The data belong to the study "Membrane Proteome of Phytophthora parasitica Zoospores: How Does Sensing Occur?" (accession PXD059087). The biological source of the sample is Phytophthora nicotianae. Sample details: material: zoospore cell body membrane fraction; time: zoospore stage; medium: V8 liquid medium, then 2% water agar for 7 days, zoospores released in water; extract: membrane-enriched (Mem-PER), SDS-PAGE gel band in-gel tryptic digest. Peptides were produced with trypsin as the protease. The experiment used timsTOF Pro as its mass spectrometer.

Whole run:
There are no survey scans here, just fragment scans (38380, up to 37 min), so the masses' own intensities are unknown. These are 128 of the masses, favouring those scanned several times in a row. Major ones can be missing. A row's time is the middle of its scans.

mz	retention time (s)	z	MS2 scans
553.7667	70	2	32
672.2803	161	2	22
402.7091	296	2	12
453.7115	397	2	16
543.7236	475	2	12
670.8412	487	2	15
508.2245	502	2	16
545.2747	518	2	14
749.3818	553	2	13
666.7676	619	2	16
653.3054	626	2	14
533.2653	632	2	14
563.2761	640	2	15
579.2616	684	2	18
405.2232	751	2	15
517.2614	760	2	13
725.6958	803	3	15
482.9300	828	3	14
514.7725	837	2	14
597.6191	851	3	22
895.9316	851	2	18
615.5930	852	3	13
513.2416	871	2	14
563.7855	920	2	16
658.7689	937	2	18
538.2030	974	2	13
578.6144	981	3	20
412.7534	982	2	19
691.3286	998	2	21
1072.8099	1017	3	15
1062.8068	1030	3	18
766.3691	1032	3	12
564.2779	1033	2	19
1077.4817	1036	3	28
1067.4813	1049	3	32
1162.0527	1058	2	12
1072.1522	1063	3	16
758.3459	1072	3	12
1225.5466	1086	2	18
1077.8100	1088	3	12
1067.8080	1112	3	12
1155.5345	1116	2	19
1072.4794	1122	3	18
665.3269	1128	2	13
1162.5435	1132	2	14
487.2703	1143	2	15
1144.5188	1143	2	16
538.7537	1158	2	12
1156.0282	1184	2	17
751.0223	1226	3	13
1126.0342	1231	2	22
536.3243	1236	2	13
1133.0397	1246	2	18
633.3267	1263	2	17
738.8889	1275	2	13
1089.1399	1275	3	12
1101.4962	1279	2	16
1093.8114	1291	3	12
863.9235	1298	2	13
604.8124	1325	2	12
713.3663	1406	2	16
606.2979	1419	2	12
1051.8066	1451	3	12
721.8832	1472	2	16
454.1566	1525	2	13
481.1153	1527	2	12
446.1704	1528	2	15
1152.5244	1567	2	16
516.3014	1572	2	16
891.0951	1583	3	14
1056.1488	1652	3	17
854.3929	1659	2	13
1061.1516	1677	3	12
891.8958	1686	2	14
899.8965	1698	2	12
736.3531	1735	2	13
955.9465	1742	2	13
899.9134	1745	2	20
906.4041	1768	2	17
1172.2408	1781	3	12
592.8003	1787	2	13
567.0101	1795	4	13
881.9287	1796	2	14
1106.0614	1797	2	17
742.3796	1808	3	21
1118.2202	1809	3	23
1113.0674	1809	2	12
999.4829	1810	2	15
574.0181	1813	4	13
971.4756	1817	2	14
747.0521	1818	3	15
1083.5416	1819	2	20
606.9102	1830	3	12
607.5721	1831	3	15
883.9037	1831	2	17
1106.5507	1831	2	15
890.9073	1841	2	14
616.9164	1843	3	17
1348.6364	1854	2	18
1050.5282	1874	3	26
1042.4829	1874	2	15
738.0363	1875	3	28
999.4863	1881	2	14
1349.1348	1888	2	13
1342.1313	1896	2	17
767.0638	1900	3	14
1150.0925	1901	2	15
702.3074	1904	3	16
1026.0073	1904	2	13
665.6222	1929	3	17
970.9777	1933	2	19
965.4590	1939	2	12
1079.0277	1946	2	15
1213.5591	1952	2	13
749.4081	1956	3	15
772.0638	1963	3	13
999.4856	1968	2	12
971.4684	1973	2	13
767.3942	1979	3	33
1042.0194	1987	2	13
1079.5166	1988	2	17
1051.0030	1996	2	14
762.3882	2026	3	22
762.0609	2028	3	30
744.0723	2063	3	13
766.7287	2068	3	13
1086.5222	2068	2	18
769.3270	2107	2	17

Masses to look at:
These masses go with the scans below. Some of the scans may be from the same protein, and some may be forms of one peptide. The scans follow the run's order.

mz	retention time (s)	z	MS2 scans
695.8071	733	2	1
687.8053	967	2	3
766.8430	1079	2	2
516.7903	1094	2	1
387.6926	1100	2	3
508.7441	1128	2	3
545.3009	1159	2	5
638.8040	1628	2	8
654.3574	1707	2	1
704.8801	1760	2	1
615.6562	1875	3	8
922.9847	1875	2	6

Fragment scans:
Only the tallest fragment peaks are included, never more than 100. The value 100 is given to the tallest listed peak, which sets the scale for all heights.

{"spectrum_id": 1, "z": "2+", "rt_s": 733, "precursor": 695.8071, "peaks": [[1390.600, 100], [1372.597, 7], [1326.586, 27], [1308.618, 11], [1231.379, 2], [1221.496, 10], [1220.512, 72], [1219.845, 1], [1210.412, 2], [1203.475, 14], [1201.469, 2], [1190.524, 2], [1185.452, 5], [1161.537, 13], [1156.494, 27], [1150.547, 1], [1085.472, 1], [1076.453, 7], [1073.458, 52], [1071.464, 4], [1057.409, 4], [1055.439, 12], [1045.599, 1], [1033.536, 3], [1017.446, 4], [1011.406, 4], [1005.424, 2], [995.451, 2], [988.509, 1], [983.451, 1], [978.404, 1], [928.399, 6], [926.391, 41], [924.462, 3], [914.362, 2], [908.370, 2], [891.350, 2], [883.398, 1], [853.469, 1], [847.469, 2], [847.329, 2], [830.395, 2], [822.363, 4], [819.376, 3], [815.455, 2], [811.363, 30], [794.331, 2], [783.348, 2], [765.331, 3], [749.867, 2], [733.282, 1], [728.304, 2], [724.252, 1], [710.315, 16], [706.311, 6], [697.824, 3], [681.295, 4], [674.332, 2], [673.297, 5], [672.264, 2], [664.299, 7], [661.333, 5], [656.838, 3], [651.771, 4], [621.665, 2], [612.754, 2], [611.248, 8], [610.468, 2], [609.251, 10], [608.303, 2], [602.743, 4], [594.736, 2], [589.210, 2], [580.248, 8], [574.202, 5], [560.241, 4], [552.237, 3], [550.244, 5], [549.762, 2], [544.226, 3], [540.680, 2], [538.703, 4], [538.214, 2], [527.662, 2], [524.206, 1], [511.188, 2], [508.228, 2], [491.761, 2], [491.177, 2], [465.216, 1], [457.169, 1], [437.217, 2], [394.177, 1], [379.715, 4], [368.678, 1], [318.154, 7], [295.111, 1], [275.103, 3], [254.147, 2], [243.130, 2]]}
What each peak is: 1390.600 [parent+], 1220.512 [y10+], 1073.458 [y9+], 926.391 [y8+], 811.363 [y7+], 1156.494 [y10-CH4SO+], 710.315 [y6+], 1203.475 [y10-NH3+], 1055.439 [y9-H2O+], 580.248 [b5+], 318.154 [b3+], 681.295 [b6+], 651.771 [y11-NH3++], 508.228 [y4+], 511.188 [M[+15.9949]FDT internal], 794.331 [y7-NH3+], 908.370 [y8-H2O+], 883.398 [b8+], 465.216 [b4+], 394.177 [y3+]
First choice: AVM[+15.9949]FDTTTNSC[+57.0215]K
Match confidence: 0.99
From: Uncharacterized protein (AM587_10004340, A0A0W8CW84)

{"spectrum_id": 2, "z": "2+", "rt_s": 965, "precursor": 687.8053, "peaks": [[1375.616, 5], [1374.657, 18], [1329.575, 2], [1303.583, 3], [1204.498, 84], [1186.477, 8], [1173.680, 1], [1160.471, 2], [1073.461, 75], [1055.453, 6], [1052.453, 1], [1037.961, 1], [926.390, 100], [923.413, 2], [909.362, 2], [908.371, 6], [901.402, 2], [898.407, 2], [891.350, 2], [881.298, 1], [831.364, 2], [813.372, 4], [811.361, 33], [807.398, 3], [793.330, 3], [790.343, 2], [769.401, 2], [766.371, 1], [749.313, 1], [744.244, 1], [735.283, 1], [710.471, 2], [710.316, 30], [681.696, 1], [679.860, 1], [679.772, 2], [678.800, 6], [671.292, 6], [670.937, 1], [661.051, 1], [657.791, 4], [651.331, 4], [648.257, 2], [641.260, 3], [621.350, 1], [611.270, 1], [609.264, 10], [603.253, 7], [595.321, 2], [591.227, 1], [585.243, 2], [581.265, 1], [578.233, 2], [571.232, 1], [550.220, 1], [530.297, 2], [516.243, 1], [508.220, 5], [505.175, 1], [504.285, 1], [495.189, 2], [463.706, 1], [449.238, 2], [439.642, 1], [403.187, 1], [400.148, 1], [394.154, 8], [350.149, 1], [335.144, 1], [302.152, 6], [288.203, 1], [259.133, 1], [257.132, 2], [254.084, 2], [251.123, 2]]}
Relative to scan 1, this peptide measures about 16.00 Da lighter. Shared peaks include that scan's y4+, y6+, y7+, y8+ and y9+. Shifted by that mass: that scan's b3+ to 302.152, y10+ to 1204.498.
What each peak is: 926.390 [y8+], 1204.498 [y10+], 1073.461 [y9+], 811.361 [y7+], 710.316 [y6+], 609.264 [y5+], 1186.477 [y10-H2O+], 678.800 [parent-H2O++], 1055.453 [y9-H2O+], 908.371 [y8-H2O+], 302.152 [b3+], 508.220 [y4+], 1303.583 [y11+], 495.189 [MFDT internal], 909.362 [y8-NH3+], 463.706 [y8++]
First choice: AVMFDTTTNSC[+57.0215]K
Match confidence: 0.99
From: Uncharacterized protein (AM587_10004340, A0A0W8CW84)

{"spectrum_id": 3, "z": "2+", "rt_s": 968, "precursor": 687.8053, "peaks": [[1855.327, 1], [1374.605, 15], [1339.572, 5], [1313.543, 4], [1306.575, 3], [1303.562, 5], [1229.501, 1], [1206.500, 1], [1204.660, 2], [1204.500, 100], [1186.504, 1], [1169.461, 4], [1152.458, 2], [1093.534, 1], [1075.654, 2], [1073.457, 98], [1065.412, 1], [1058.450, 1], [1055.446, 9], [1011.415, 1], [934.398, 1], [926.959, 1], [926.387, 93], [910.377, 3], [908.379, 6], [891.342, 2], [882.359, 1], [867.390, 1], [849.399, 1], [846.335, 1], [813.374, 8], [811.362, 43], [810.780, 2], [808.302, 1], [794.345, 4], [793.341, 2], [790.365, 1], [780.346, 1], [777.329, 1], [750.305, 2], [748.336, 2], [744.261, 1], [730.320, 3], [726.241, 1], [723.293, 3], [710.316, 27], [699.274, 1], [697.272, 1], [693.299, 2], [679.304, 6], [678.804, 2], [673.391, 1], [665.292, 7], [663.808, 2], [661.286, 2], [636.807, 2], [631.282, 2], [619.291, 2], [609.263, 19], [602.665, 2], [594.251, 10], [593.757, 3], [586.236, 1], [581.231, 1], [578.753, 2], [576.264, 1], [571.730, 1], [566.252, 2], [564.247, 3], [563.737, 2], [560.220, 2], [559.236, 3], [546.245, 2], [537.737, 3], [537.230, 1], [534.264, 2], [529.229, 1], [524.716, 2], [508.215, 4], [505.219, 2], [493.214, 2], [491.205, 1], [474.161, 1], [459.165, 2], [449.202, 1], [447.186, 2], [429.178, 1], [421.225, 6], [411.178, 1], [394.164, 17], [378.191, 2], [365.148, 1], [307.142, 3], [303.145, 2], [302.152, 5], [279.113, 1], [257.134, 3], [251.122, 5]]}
Same precursor as scan 2 and at about the same time. The peaks in common include that scan's y4+, y5+, y6+, y7+, y8+, y9+, y10+ and y11+.
What each peak is: 1204.500 [y10+], 1073.457 [y9+], 926.387 [y8+], 811.362 [y7+], 710.316 [y6+], 609.263 [y5+], 1374.605 [parent+], 1055.446 [y9-H2O+], 665.292 [b6+], 908.379 [y8-H2O+], 251.122 [MF-CO internal], 1303.562 [y11+], 302.152 [b3+], 508.215 [y4+], 564.247 [b5+], 307.142 [y2+], 678.804 [parent-H2O++], 493.214 [VMFD internal], 793.341 [y7-H2O+], 748.336 [b7-H2O+], 279.113 [MF internal], 537.230 [y9++], 867.390 [b8+]
First choice: AVMFDTTTNSC[+57.0215]K
Match confidence: 0.99
From: Uncharacterized protein (AM587_10004340, A0A0W8CW84)

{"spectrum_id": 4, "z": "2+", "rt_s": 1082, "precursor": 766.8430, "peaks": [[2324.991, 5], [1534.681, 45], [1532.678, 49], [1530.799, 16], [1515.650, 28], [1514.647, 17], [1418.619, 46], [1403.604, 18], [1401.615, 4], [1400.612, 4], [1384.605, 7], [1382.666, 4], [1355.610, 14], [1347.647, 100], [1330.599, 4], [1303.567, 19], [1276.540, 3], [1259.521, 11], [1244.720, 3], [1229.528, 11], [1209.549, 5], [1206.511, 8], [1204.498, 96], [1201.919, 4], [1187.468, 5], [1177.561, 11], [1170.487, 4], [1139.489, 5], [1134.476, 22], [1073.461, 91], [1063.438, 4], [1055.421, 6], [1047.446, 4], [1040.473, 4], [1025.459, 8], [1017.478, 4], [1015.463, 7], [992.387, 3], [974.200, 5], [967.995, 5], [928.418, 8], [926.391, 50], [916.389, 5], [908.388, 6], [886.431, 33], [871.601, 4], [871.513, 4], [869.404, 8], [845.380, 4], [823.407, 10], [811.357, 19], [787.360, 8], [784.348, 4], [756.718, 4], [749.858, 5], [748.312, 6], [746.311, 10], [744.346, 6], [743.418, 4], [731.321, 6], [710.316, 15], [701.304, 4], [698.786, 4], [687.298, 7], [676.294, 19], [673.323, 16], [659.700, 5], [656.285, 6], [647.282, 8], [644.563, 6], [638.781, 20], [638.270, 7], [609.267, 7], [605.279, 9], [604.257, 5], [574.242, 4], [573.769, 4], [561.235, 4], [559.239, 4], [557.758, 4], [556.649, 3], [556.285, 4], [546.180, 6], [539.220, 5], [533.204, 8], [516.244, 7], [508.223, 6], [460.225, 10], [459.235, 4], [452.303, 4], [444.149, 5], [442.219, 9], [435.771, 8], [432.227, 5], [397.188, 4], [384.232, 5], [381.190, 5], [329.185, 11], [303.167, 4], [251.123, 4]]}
Against scan 2, the neutral mass is about 158.08 Da heavier. Shared peaks include scan 2's y4+, y5+, y6+, y7+, y8+, y9+, y10+ and y11+. Shifted by that mass: that scan's b3+ to 460.225 (b5+ here).
What each peak is: 1204.498 [y10+], 1073.461 [y9+], 926.391 [y8+], 1532.678 [parent+], 811.357 [y7+], 1303.567 [y11+], 710.316 [y6+], 329.185 [b4+], 460.225 [b5+], 442.219 [b5-H2O+], 1025.459 [b10+], 609.267 [y5+], 908.388 [y8-H2O+], 731.321 [y13++], 508.223 [y4+], 1187.468 [y10-NH3+], 432.227 [a5+], 1139.489 [b11+]
First choice: ASAVMFDTTTNSC[+57.0215]K
Match confidence: 0.99
From: Uncharacterized protein (AM587_10004340, A0A0W8CW84)

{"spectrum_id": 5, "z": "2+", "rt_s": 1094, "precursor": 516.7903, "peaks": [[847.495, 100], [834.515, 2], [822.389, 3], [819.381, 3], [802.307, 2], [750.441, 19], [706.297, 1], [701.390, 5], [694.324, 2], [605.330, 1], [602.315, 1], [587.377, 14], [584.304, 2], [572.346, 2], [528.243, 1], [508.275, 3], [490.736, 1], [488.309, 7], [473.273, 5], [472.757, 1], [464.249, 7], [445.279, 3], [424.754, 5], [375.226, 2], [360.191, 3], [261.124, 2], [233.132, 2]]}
What each peak is: 847.495 [y7+], 750.441 [y6+], 587.377 [y5+], 488.309 [y4+], 701.390 [PYVIVE internal], 360.191 [PYV internal], 508.275 [parent-NH3++], 375.226 [y3+], 572.346 [PYVIV internal], 261.124 [PY internal], 528.243 [b5-NH3+], 472.757 [y8-NH3++]
First choice: ANPYVIVEK
Match confidence: 0.99
From: Uncharacterized protein (AM587_10004340, A0A0W8CW84)

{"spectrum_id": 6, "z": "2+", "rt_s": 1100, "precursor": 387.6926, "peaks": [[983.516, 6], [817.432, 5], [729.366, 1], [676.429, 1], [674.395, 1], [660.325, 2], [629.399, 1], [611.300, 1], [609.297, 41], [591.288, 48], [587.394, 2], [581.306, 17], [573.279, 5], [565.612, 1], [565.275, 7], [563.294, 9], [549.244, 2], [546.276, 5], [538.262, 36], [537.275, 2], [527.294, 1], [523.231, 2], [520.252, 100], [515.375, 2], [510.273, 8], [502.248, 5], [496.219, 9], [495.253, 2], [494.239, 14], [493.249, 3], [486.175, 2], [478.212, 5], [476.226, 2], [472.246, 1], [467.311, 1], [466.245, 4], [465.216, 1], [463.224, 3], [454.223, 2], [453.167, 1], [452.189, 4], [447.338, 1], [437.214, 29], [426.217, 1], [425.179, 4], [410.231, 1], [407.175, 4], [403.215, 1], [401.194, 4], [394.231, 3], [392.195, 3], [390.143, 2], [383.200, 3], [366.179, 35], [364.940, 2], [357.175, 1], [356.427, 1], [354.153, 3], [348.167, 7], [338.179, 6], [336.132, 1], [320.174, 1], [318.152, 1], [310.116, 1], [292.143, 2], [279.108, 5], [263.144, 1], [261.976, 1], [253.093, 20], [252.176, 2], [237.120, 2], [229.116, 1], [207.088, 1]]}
What each peak is: 520.252 [b5-H2O+], 591.288 [b6-H2O+], 609.297 [b6+], 538.262 [b5+], 366.179 [b3+], 437.214 [b4+], 253.093 [b2+], 581.306 [a6+], 348.167 [b3-H2O+], 338.179 [a3+], 237.120 [y2+], 229.116 [DI internal]
First choice: HDIATAF
Match confidence: 0.95
From: Uncharacterized protein (AM587_10004340, A0A0W8CW84)

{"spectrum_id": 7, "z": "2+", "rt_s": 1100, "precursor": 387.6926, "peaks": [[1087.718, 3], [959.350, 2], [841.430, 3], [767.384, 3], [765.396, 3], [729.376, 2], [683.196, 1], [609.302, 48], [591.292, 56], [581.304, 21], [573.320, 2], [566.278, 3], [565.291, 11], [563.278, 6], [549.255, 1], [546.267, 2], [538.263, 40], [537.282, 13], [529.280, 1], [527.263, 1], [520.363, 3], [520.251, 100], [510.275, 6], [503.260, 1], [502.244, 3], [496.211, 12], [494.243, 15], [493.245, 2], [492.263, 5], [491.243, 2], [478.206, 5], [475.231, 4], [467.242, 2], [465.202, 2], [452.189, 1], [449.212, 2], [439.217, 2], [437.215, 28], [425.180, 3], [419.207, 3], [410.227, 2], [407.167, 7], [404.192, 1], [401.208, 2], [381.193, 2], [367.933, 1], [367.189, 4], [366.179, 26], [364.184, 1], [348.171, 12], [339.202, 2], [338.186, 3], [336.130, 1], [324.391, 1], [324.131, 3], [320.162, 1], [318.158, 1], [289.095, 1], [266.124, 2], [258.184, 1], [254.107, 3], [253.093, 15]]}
Same precursor as scan 6 and at about the same time. The peaks in common include that scan's b2+, b3+, b4+, b5+ and b6+.
What each peak is: 520.251 [b5-H2O+], 591.292 [b6-H2O+], 609.302 [b6+], 538.263 [b5+], 437.215 [b4+], 366.179 [b3+], 581.304 [a6+], 253.093 [b2+], 348.171 [b3-H2O+], 419.207 [b4-H2O+], 338.186 [a3+], 320.162 [y3-H2O+]
First choice: HDIATAF
Match confidence: 0.95
From: Uncharacterized protein (AM587_10004340, A0A0W8CW84)

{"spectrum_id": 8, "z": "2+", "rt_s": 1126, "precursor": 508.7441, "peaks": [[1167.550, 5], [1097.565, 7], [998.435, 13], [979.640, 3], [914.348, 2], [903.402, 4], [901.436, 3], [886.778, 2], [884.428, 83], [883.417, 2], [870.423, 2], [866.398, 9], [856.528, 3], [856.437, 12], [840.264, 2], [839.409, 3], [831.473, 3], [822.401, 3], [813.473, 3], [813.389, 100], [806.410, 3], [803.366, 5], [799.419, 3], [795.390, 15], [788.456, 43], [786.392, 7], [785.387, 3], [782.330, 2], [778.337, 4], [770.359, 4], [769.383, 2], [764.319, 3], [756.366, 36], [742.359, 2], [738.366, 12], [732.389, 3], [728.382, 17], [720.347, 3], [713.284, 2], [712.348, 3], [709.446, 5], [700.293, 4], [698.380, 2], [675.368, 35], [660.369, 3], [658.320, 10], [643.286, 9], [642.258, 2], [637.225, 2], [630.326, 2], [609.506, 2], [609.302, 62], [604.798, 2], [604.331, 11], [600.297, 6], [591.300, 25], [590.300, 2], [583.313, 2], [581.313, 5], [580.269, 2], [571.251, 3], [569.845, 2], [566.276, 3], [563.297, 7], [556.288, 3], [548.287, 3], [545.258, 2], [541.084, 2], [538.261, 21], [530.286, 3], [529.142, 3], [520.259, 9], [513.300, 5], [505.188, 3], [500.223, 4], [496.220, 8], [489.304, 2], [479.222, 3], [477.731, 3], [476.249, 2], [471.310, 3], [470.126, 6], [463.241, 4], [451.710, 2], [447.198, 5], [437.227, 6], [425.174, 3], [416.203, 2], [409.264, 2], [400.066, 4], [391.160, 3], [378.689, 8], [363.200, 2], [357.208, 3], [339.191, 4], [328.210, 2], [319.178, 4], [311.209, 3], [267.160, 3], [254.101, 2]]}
Relative to scan 6, this peptide measures about 242.10 Da heavier. The peaks in common include that scan's b5+ and b6+. Moved by the same mass: that scan's y2+ to 479.222 (y5+ here).
What each peak is: 813.389 [b8+], 884.428 [b9+], 609.302 [b6+], 756.366 [b7+], 591.300 [b6-H2O+], 538.261 [b5+], 795.390 [b8-H2O+], 738.366 [b7-H2O+], 520.259 [b5-H2O+], 378.689 [b7++], 500.223 [parent-NH3++], 391.160 [y4-NH3+], 479.222 [y5+], 580.269 [y6+]
First choice: HDIATAFGAN
Match confidence: 0.99
From: Uncharacterized protein (AM587_10004340, A0A0W8CW84)

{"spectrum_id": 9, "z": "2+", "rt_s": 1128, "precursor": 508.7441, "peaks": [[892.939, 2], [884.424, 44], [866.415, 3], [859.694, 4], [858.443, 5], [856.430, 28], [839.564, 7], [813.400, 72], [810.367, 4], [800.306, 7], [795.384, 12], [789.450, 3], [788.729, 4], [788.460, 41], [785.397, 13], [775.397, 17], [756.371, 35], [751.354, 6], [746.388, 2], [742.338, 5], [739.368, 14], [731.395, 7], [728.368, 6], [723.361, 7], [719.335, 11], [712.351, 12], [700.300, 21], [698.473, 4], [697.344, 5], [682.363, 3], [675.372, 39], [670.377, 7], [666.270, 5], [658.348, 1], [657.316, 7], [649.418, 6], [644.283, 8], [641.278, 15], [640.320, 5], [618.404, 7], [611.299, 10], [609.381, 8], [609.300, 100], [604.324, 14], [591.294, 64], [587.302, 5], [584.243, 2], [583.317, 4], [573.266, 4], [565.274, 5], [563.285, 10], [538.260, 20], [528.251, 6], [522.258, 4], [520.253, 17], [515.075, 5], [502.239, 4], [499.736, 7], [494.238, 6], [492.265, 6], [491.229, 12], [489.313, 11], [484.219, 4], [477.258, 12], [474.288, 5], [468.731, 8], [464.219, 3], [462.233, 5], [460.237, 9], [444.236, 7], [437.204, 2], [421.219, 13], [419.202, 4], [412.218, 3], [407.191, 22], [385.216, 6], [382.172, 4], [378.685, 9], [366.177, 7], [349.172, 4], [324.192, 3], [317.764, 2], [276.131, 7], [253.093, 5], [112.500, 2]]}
Same precursor as scan 8 and at about the same time. Recurring here: that scan's b5+, b6+, b7+, b7++, b8+ and b9+.
What each peak is: 609.300 [b6+], 813.400 [b8+], 591.294 [b6-H2O+], 884.424 [b9+], 756.371 [b7+], 856.430 [a9+], 407.191 [b8++], 538.260 [b5+], 520.253 [b5-H2O+], 785.397 [a8+], 795.384 [b8-H2O+], 378.685 [b7++], 366.177 [b3+], 499.736 [parent-H2O++], 728.368 [a7+], 253.093 [b2+], 419.202 [b4-H2O+], 866.415 [b9-H2O+], 746.388 [y8-H2O+]
First choice: HDIATAFGAN
Match confidence: 0.98
From: Uncharacterized protein (AM587_10004340, A0A0W8CW84)

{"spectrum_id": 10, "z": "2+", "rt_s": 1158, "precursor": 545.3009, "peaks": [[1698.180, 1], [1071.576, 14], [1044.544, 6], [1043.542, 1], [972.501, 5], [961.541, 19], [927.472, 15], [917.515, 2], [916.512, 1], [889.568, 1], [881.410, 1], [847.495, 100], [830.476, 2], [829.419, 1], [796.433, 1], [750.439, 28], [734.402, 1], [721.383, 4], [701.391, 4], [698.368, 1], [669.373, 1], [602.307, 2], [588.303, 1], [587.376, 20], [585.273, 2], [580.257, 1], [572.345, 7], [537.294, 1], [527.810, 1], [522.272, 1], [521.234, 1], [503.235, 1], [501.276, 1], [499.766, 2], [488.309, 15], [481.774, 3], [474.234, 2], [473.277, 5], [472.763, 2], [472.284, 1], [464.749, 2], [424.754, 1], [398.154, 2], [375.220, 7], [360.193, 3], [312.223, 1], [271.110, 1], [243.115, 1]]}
Against scan 5, this peptide measures about 57.02 Da heavier. Recurring here: scan 5's y3+, y4+, y5+, y6+ and y7+.
What each peak is: 847.495 [y7+], 750.439 [y6+], 587.376 [y5+], 961.541 [y8+], 488.309 [y4+], 572.345 [PYVIV internal], 375.220 [y3+], 473.277 [PYVI internal], 701.391 [PYVIVE internal], 360.193 [PYV internal], 830.476 [y7-NH3+], 472.763 [y8-NH3++], 474.234 [NPYV internal], 585.273 [b6-NH3+], 796.433 [b8-H2O+]
First choice: GANPYVIVEK
Match confidence: 0.99
From: Uncharacterized protein (AM587_10004340, A0A0W8CW84)

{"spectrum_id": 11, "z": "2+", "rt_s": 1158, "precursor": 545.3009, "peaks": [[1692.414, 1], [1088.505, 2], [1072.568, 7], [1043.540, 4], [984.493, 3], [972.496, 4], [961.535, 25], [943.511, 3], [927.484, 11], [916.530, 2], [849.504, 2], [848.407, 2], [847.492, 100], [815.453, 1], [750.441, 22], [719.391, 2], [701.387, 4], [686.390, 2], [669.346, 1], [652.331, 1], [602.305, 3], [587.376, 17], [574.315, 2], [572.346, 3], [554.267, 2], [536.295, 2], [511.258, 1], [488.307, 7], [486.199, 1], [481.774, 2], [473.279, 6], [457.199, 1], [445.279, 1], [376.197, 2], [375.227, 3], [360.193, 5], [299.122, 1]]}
The same precursor as scan 10 and at about the same time. The peaks in common include scan 10's y3+, y4+, y5+, y6+, y7+ and y8+.
What each peak is: 847.492 [y7+], 961.535 [y8+], 750.441 [y6+], 587.376 [y5+], 488.307 [y4+], 473.279 [PYVI internal], 360.193 [PYV internal], 701.387 [PYVIVE internal], 572.346 [PYVIV internal], 375.227 [y3+], 536.295 [parent-H2O++], 486.199 [b5-NH3+]
First choice: GANPYVIVEK
Match confidence: 0.99
From: Uncharacterized protein (AM587_10004340, A0A0W8CW84)

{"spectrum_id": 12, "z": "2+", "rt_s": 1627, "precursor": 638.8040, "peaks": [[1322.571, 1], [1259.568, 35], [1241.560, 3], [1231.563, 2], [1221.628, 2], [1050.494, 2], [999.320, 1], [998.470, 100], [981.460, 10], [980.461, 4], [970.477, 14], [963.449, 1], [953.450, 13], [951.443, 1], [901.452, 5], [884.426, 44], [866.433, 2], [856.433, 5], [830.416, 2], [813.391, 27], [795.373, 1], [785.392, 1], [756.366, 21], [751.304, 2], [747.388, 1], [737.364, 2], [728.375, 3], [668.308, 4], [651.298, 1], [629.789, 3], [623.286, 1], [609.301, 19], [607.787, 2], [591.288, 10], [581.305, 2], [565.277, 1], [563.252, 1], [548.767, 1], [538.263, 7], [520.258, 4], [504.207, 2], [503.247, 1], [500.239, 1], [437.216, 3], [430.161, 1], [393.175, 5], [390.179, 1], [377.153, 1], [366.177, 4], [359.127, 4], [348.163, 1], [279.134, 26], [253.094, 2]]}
Against scan 8, this peptide measures about 260.12 Da heavier. The peaks in common include scan 8's b5+, b6+, b7+, b8+ and b9+.
What each peak is: 998.470 [b10+], 884.426 [b9+], 813.391 [b8+], 279.134 [y2+], 756.366 [b7+], 609.301 [b6+], 970.477 [a10+], 591.288 [b6-H2O+], 538.263 [b5+], 856.433 [a9+], 393.175 [y3+], 980.461 [b10-H2O+], 520.258 [b5-H2O+], 668.308 [y6+], 366.177 [b3+], 629.789 [parent-H2O++], 437.216 [b4+], 728.375 [a7+], 504.207 [y5-NH3+], 581.305 [a6+], 253.094 [b2+], 348.163 [b3-H2O+], 390.179 [FGAN internal], 785.392 [a8+], 795.373 [b8-H2O+]
First choice: HDIATAFGANPY
Match confidence: 0.99
From: Uncharacterized protein (AM587_10004340, A0A0W8CW84)

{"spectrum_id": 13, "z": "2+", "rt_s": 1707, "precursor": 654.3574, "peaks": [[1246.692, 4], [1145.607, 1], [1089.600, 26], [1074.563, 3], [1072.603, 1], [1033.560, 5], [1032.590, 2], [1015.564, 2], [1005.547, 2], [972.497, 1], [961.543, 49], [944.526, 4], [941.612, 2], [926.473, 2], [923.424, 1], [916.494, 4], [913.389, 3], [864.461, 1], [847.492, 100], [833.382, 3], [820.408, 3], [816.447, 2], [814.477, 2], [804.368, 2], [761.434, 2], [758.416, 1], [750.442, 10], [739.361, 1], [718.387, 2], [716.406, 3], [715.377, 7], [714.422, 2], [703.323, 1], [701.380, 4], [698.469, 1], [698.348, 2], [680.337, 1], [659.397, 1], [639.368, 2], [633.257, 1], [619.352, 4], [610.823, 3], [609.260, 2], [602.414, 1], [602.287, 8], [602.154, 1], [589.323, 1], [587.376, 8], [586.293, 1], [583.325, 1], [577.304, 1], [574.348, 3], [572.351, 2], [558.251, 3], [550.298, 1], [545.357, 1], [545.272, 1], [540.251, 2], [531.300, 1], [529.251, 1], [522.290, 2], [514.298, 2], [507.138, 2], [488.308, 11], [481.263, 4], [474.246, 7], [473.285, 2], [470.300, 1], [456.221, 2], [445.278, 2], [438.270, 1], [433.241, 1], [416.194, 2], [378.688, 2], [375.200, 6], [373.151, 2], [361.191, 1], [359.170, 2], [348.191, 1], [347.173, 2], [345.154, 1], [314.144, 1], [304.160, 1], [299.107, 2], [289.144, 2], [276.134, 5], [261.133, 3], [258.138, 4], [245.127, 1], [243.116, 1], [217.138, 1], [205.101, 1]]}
Against scan 10, the neutral mass is about 218.11 Da heavier. Recurring here: that scan's y4+, y5+, y6+, y7+ and y8+.
What each peak is: 847.492 [y7+], 961.543 [y8+], 1089.600 [y10+], 488.308 [y4+], 750.442 [y6+], 587.376 [y5+], 276.134 [b3+], 481.263 [y8++], 944.526 [y8-NH3+], 820.408 [b8+], 1032.590 [y9+], 347.173 [b4+], 540.251 [b6-H2O+], 1015.564 [y9-NH3+], 703.323 [b7-H2O+], 470.300 [y4-H2O+]
First choice: AFGANPYVIVEK
Match confidence: 0.99
From: Uncharacterized protein (AM587_10004340, A0A0W8CW84)

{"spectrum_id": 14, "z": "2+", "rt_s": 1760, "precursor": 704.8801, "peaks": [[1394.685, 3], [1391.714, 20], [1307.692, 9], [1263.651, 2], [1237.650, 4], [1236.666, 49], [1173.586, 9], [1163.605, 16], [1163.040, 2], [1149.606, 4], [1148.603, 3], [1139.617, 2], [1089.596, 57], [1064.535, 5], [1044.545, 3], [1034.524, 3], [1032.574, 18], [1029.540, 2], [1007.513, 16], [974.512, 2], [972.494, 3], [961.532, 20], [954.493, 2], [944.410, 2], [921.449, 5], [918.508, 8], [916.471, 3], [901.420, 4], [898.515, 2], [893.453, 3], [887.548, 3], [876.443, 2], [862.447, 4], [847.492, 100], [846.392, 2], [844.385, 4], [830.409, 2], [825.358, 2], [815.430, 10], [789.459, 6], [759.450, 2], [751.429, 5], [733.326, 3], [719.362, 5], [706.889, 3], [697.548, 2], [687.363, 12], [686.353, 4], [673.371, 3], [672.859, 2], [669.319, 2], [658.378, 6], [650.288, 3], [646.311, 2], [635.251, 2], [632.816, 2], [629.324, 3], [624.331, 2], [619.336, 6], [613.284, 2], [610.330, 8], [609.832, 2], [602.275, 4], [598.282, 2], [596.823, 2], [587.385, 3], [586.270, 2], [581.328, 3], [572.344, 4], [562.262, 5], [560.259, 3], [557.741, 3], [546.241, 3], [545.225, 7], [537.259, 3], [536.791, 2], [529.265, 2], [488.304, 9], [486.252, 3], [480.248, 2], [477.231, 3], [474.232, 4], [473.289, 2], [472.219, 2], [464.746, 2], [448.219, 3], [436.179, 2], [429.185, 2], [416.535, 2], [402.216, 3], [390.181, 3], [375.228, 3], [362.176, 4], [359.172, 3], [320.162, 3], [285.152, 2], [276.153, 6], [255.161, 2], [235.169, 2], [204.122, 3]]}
Compared with scan 13, this peptide measures about 101.05 Da heavier. Recurring here: scan 13's y4+, y5+, y7+, y8+, y9+ and y10+. Shifted by that mass: that scan's b4+ to 448.219 (b5+ here), b8+ to 921.449 (b9+ here).
What each peak is: 847.492 [y7+], 1089.596 [y10+], 1236.666 [y11+], 961.532 [y8+], 1032.574 [y9+], 488.304 [y4+], 1307.692 [y12+], 610.330 [y11-NH3++], 545.225 [b6-NH3+], 276.153 [y2+], 562.262 [b6+], 921.449 [b9+], 572.344 [PYVIV internal], 474.232 [NPYV internal], 320.162 [b3+], 375.228 [y3+], 359.172 [b4-H2O+], 448.219 [b5+], 893.453 [a9+], 587.385 [y5+], 1034.524 [b10+], 609.832 [y11-H2O++], 536.791 [y10-NH3++]
First choice: TAFGANPYVIVEK
Match confidence: 0.99
From: Uncharacterized protein (AM587_10004340, A0A0W8CW84)

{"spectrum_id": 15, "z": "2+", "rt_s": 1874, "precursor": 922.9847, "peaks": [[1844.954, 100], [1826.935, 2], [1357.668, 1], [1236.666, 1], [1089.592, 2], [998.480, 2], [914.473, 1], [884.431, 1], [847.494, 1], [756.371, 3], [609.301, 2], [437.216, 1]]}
Relative to scan 14, this peptide measures about 436.21 Da heavier. The peaks in common include that scan's y7+, y10+ and y11+. Moved by the same mass: scan 14's b3+ to 756.371 (b7+ here), b5+ to 884.431 (b9+ here), b6+ to 998.480 (b10+ here), b9+ to 1357.668 (b13+ here).
What each peak is: 1844.954 [parent+], 756.371 [b7+], 609.301 [b6+], 1089.592 [y10+], 998.480 [b10+], 1236.666 [y11+], 437.216 [b4+], 884.431 [b9+], 1357.668 [b13+], 847.494 [y7+], 914.473 [parent-NH3++]
First choice: HDIATAFGANPYVIVEK
Match confidence: 0.90
From: Uncharacterized protein (AM587_10004340, A0A0W8CW84)

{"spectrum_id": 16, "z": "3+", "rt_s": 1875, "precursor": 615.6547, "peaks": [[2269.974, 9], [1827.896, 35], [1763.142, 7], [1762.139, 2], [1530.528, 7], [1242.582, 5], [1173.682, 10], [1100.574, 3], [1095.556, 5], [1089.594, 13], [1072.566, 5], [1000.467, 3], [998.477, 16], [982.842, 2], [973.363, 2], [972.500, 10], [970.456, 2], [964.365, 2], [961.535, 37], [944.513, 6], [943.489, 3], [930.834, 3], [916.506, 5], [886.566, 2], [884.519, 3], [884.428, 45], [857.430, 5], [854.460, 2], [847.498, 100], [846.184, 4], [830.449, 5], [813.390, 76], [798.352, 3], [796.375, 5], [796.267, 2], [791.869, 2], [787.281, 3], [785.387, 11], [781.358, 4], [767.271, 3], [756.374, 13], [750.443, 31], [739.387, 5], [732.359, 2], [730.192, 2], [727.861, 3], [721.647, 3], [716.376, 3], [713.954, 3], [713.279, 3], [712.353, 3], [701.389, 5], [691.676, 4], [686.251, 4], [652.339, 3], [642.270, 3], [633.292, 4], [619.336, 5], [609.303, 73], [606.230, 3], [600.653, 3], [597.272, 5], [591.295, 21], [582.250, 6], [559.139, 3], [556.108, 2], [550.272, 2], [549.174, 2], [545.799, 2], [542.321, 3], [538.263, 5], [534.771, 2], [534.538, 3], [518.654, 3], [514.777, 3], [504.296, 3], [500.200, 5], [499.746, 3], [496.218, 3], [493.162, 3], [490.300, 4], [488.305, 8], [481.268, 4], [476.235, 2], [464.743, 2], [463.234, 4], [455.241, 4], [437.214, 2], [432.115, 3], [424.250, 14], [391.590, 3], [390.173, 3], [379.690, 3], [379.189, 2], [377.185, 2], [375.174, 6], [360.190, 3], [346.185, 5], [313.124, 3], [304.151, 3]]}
The same neutral mass as scan 15, at another charge and at about the same time. Shared peaks include scan 15's b4+, b6+, b7+, b9+, b10+, y7+ and y10+.
What each peak is: 847.498 [y7+], 813.390 [b8+], 609.303 [b6+], 884.428 [b9+], 961.535 [y8+], 750.443 [y6+], 591.295 [b6-H2O+], 998.477 [b10+], 424.250 [y7++], 1089.594 [y10+], 756.374 [b7+], 488.305 [y4+], 944.513 [y8-NH3+], 538.263 [b5+], 701.389 [PYVIVE internal], 1072.566 [y10-NH3+], 481.268 [y8++], 360.190 [PYV internal], 499.746 [b10++], 377.185 [TAFG internal], 854.460 [y16++], 437.214 [b4+]
First choice: HDIATAFGANPYVIVEK
Match confidence: 0.99
From: Uncharacterized protein (AM587_10004340, A0A0W8CW84)

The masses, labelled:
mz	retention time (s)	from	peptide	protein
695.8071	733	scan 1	AVM[+15.9949]FDTTTNSC[+57.0215]K	Uncharacterized protein (A0A0W8CW84)
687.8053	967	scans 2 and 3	AVMFDTTTNSC[+57.0215]K	Uncharacterized protein (A0A0W8CW84)
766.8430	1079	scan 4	ASAVMFDTTTNSC[+57.0215]K	Uncharacterized protein (A0A0W8CW84)
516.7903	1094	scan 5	ANPYVIVEK	Uncharacterized protein (A0A0W8CW84)
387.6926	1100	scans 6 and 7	HDIATAF	Uncharacterized protein (A0A0W8CW84)
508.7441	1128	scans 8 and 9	HDIATAFGAN	Uncharacterized protein (A0A0W8CW84)
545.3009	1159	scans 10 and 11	GANPYVIVEK	Uncharacterized protein (A0A0W8CW84)
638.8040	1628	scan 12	HDIATAFGANPY	Uncharacterized protein (A0A0W8CW84)
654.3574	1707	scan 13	AFGANPYVIVEK	Uncharacterized protein (A0A0W8CW84)
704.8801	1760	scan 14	TAFGANPYVIVEK	Uncharacterized protein (A0A0W8CW84)
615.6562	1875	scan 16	HDIATAFGANPYVIVEK	Uncharacterized protein (A0A0W8CW84)
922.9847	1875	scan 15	HDIATAFGANPYVIVEK	Uncharacterized protein (A0A0W8CW84)

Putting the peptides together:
- Scans 1, 2, 3, 4, 5, 6, 7, 8, 9, 10, 11, 12, 13, 14, 15 and 16: 10 peptides of Uncharacterized protein (AM587_10004340, A0A0W8CW84). These scans cover residues 1011-1024 and 1067-1083 of its 3014 residues.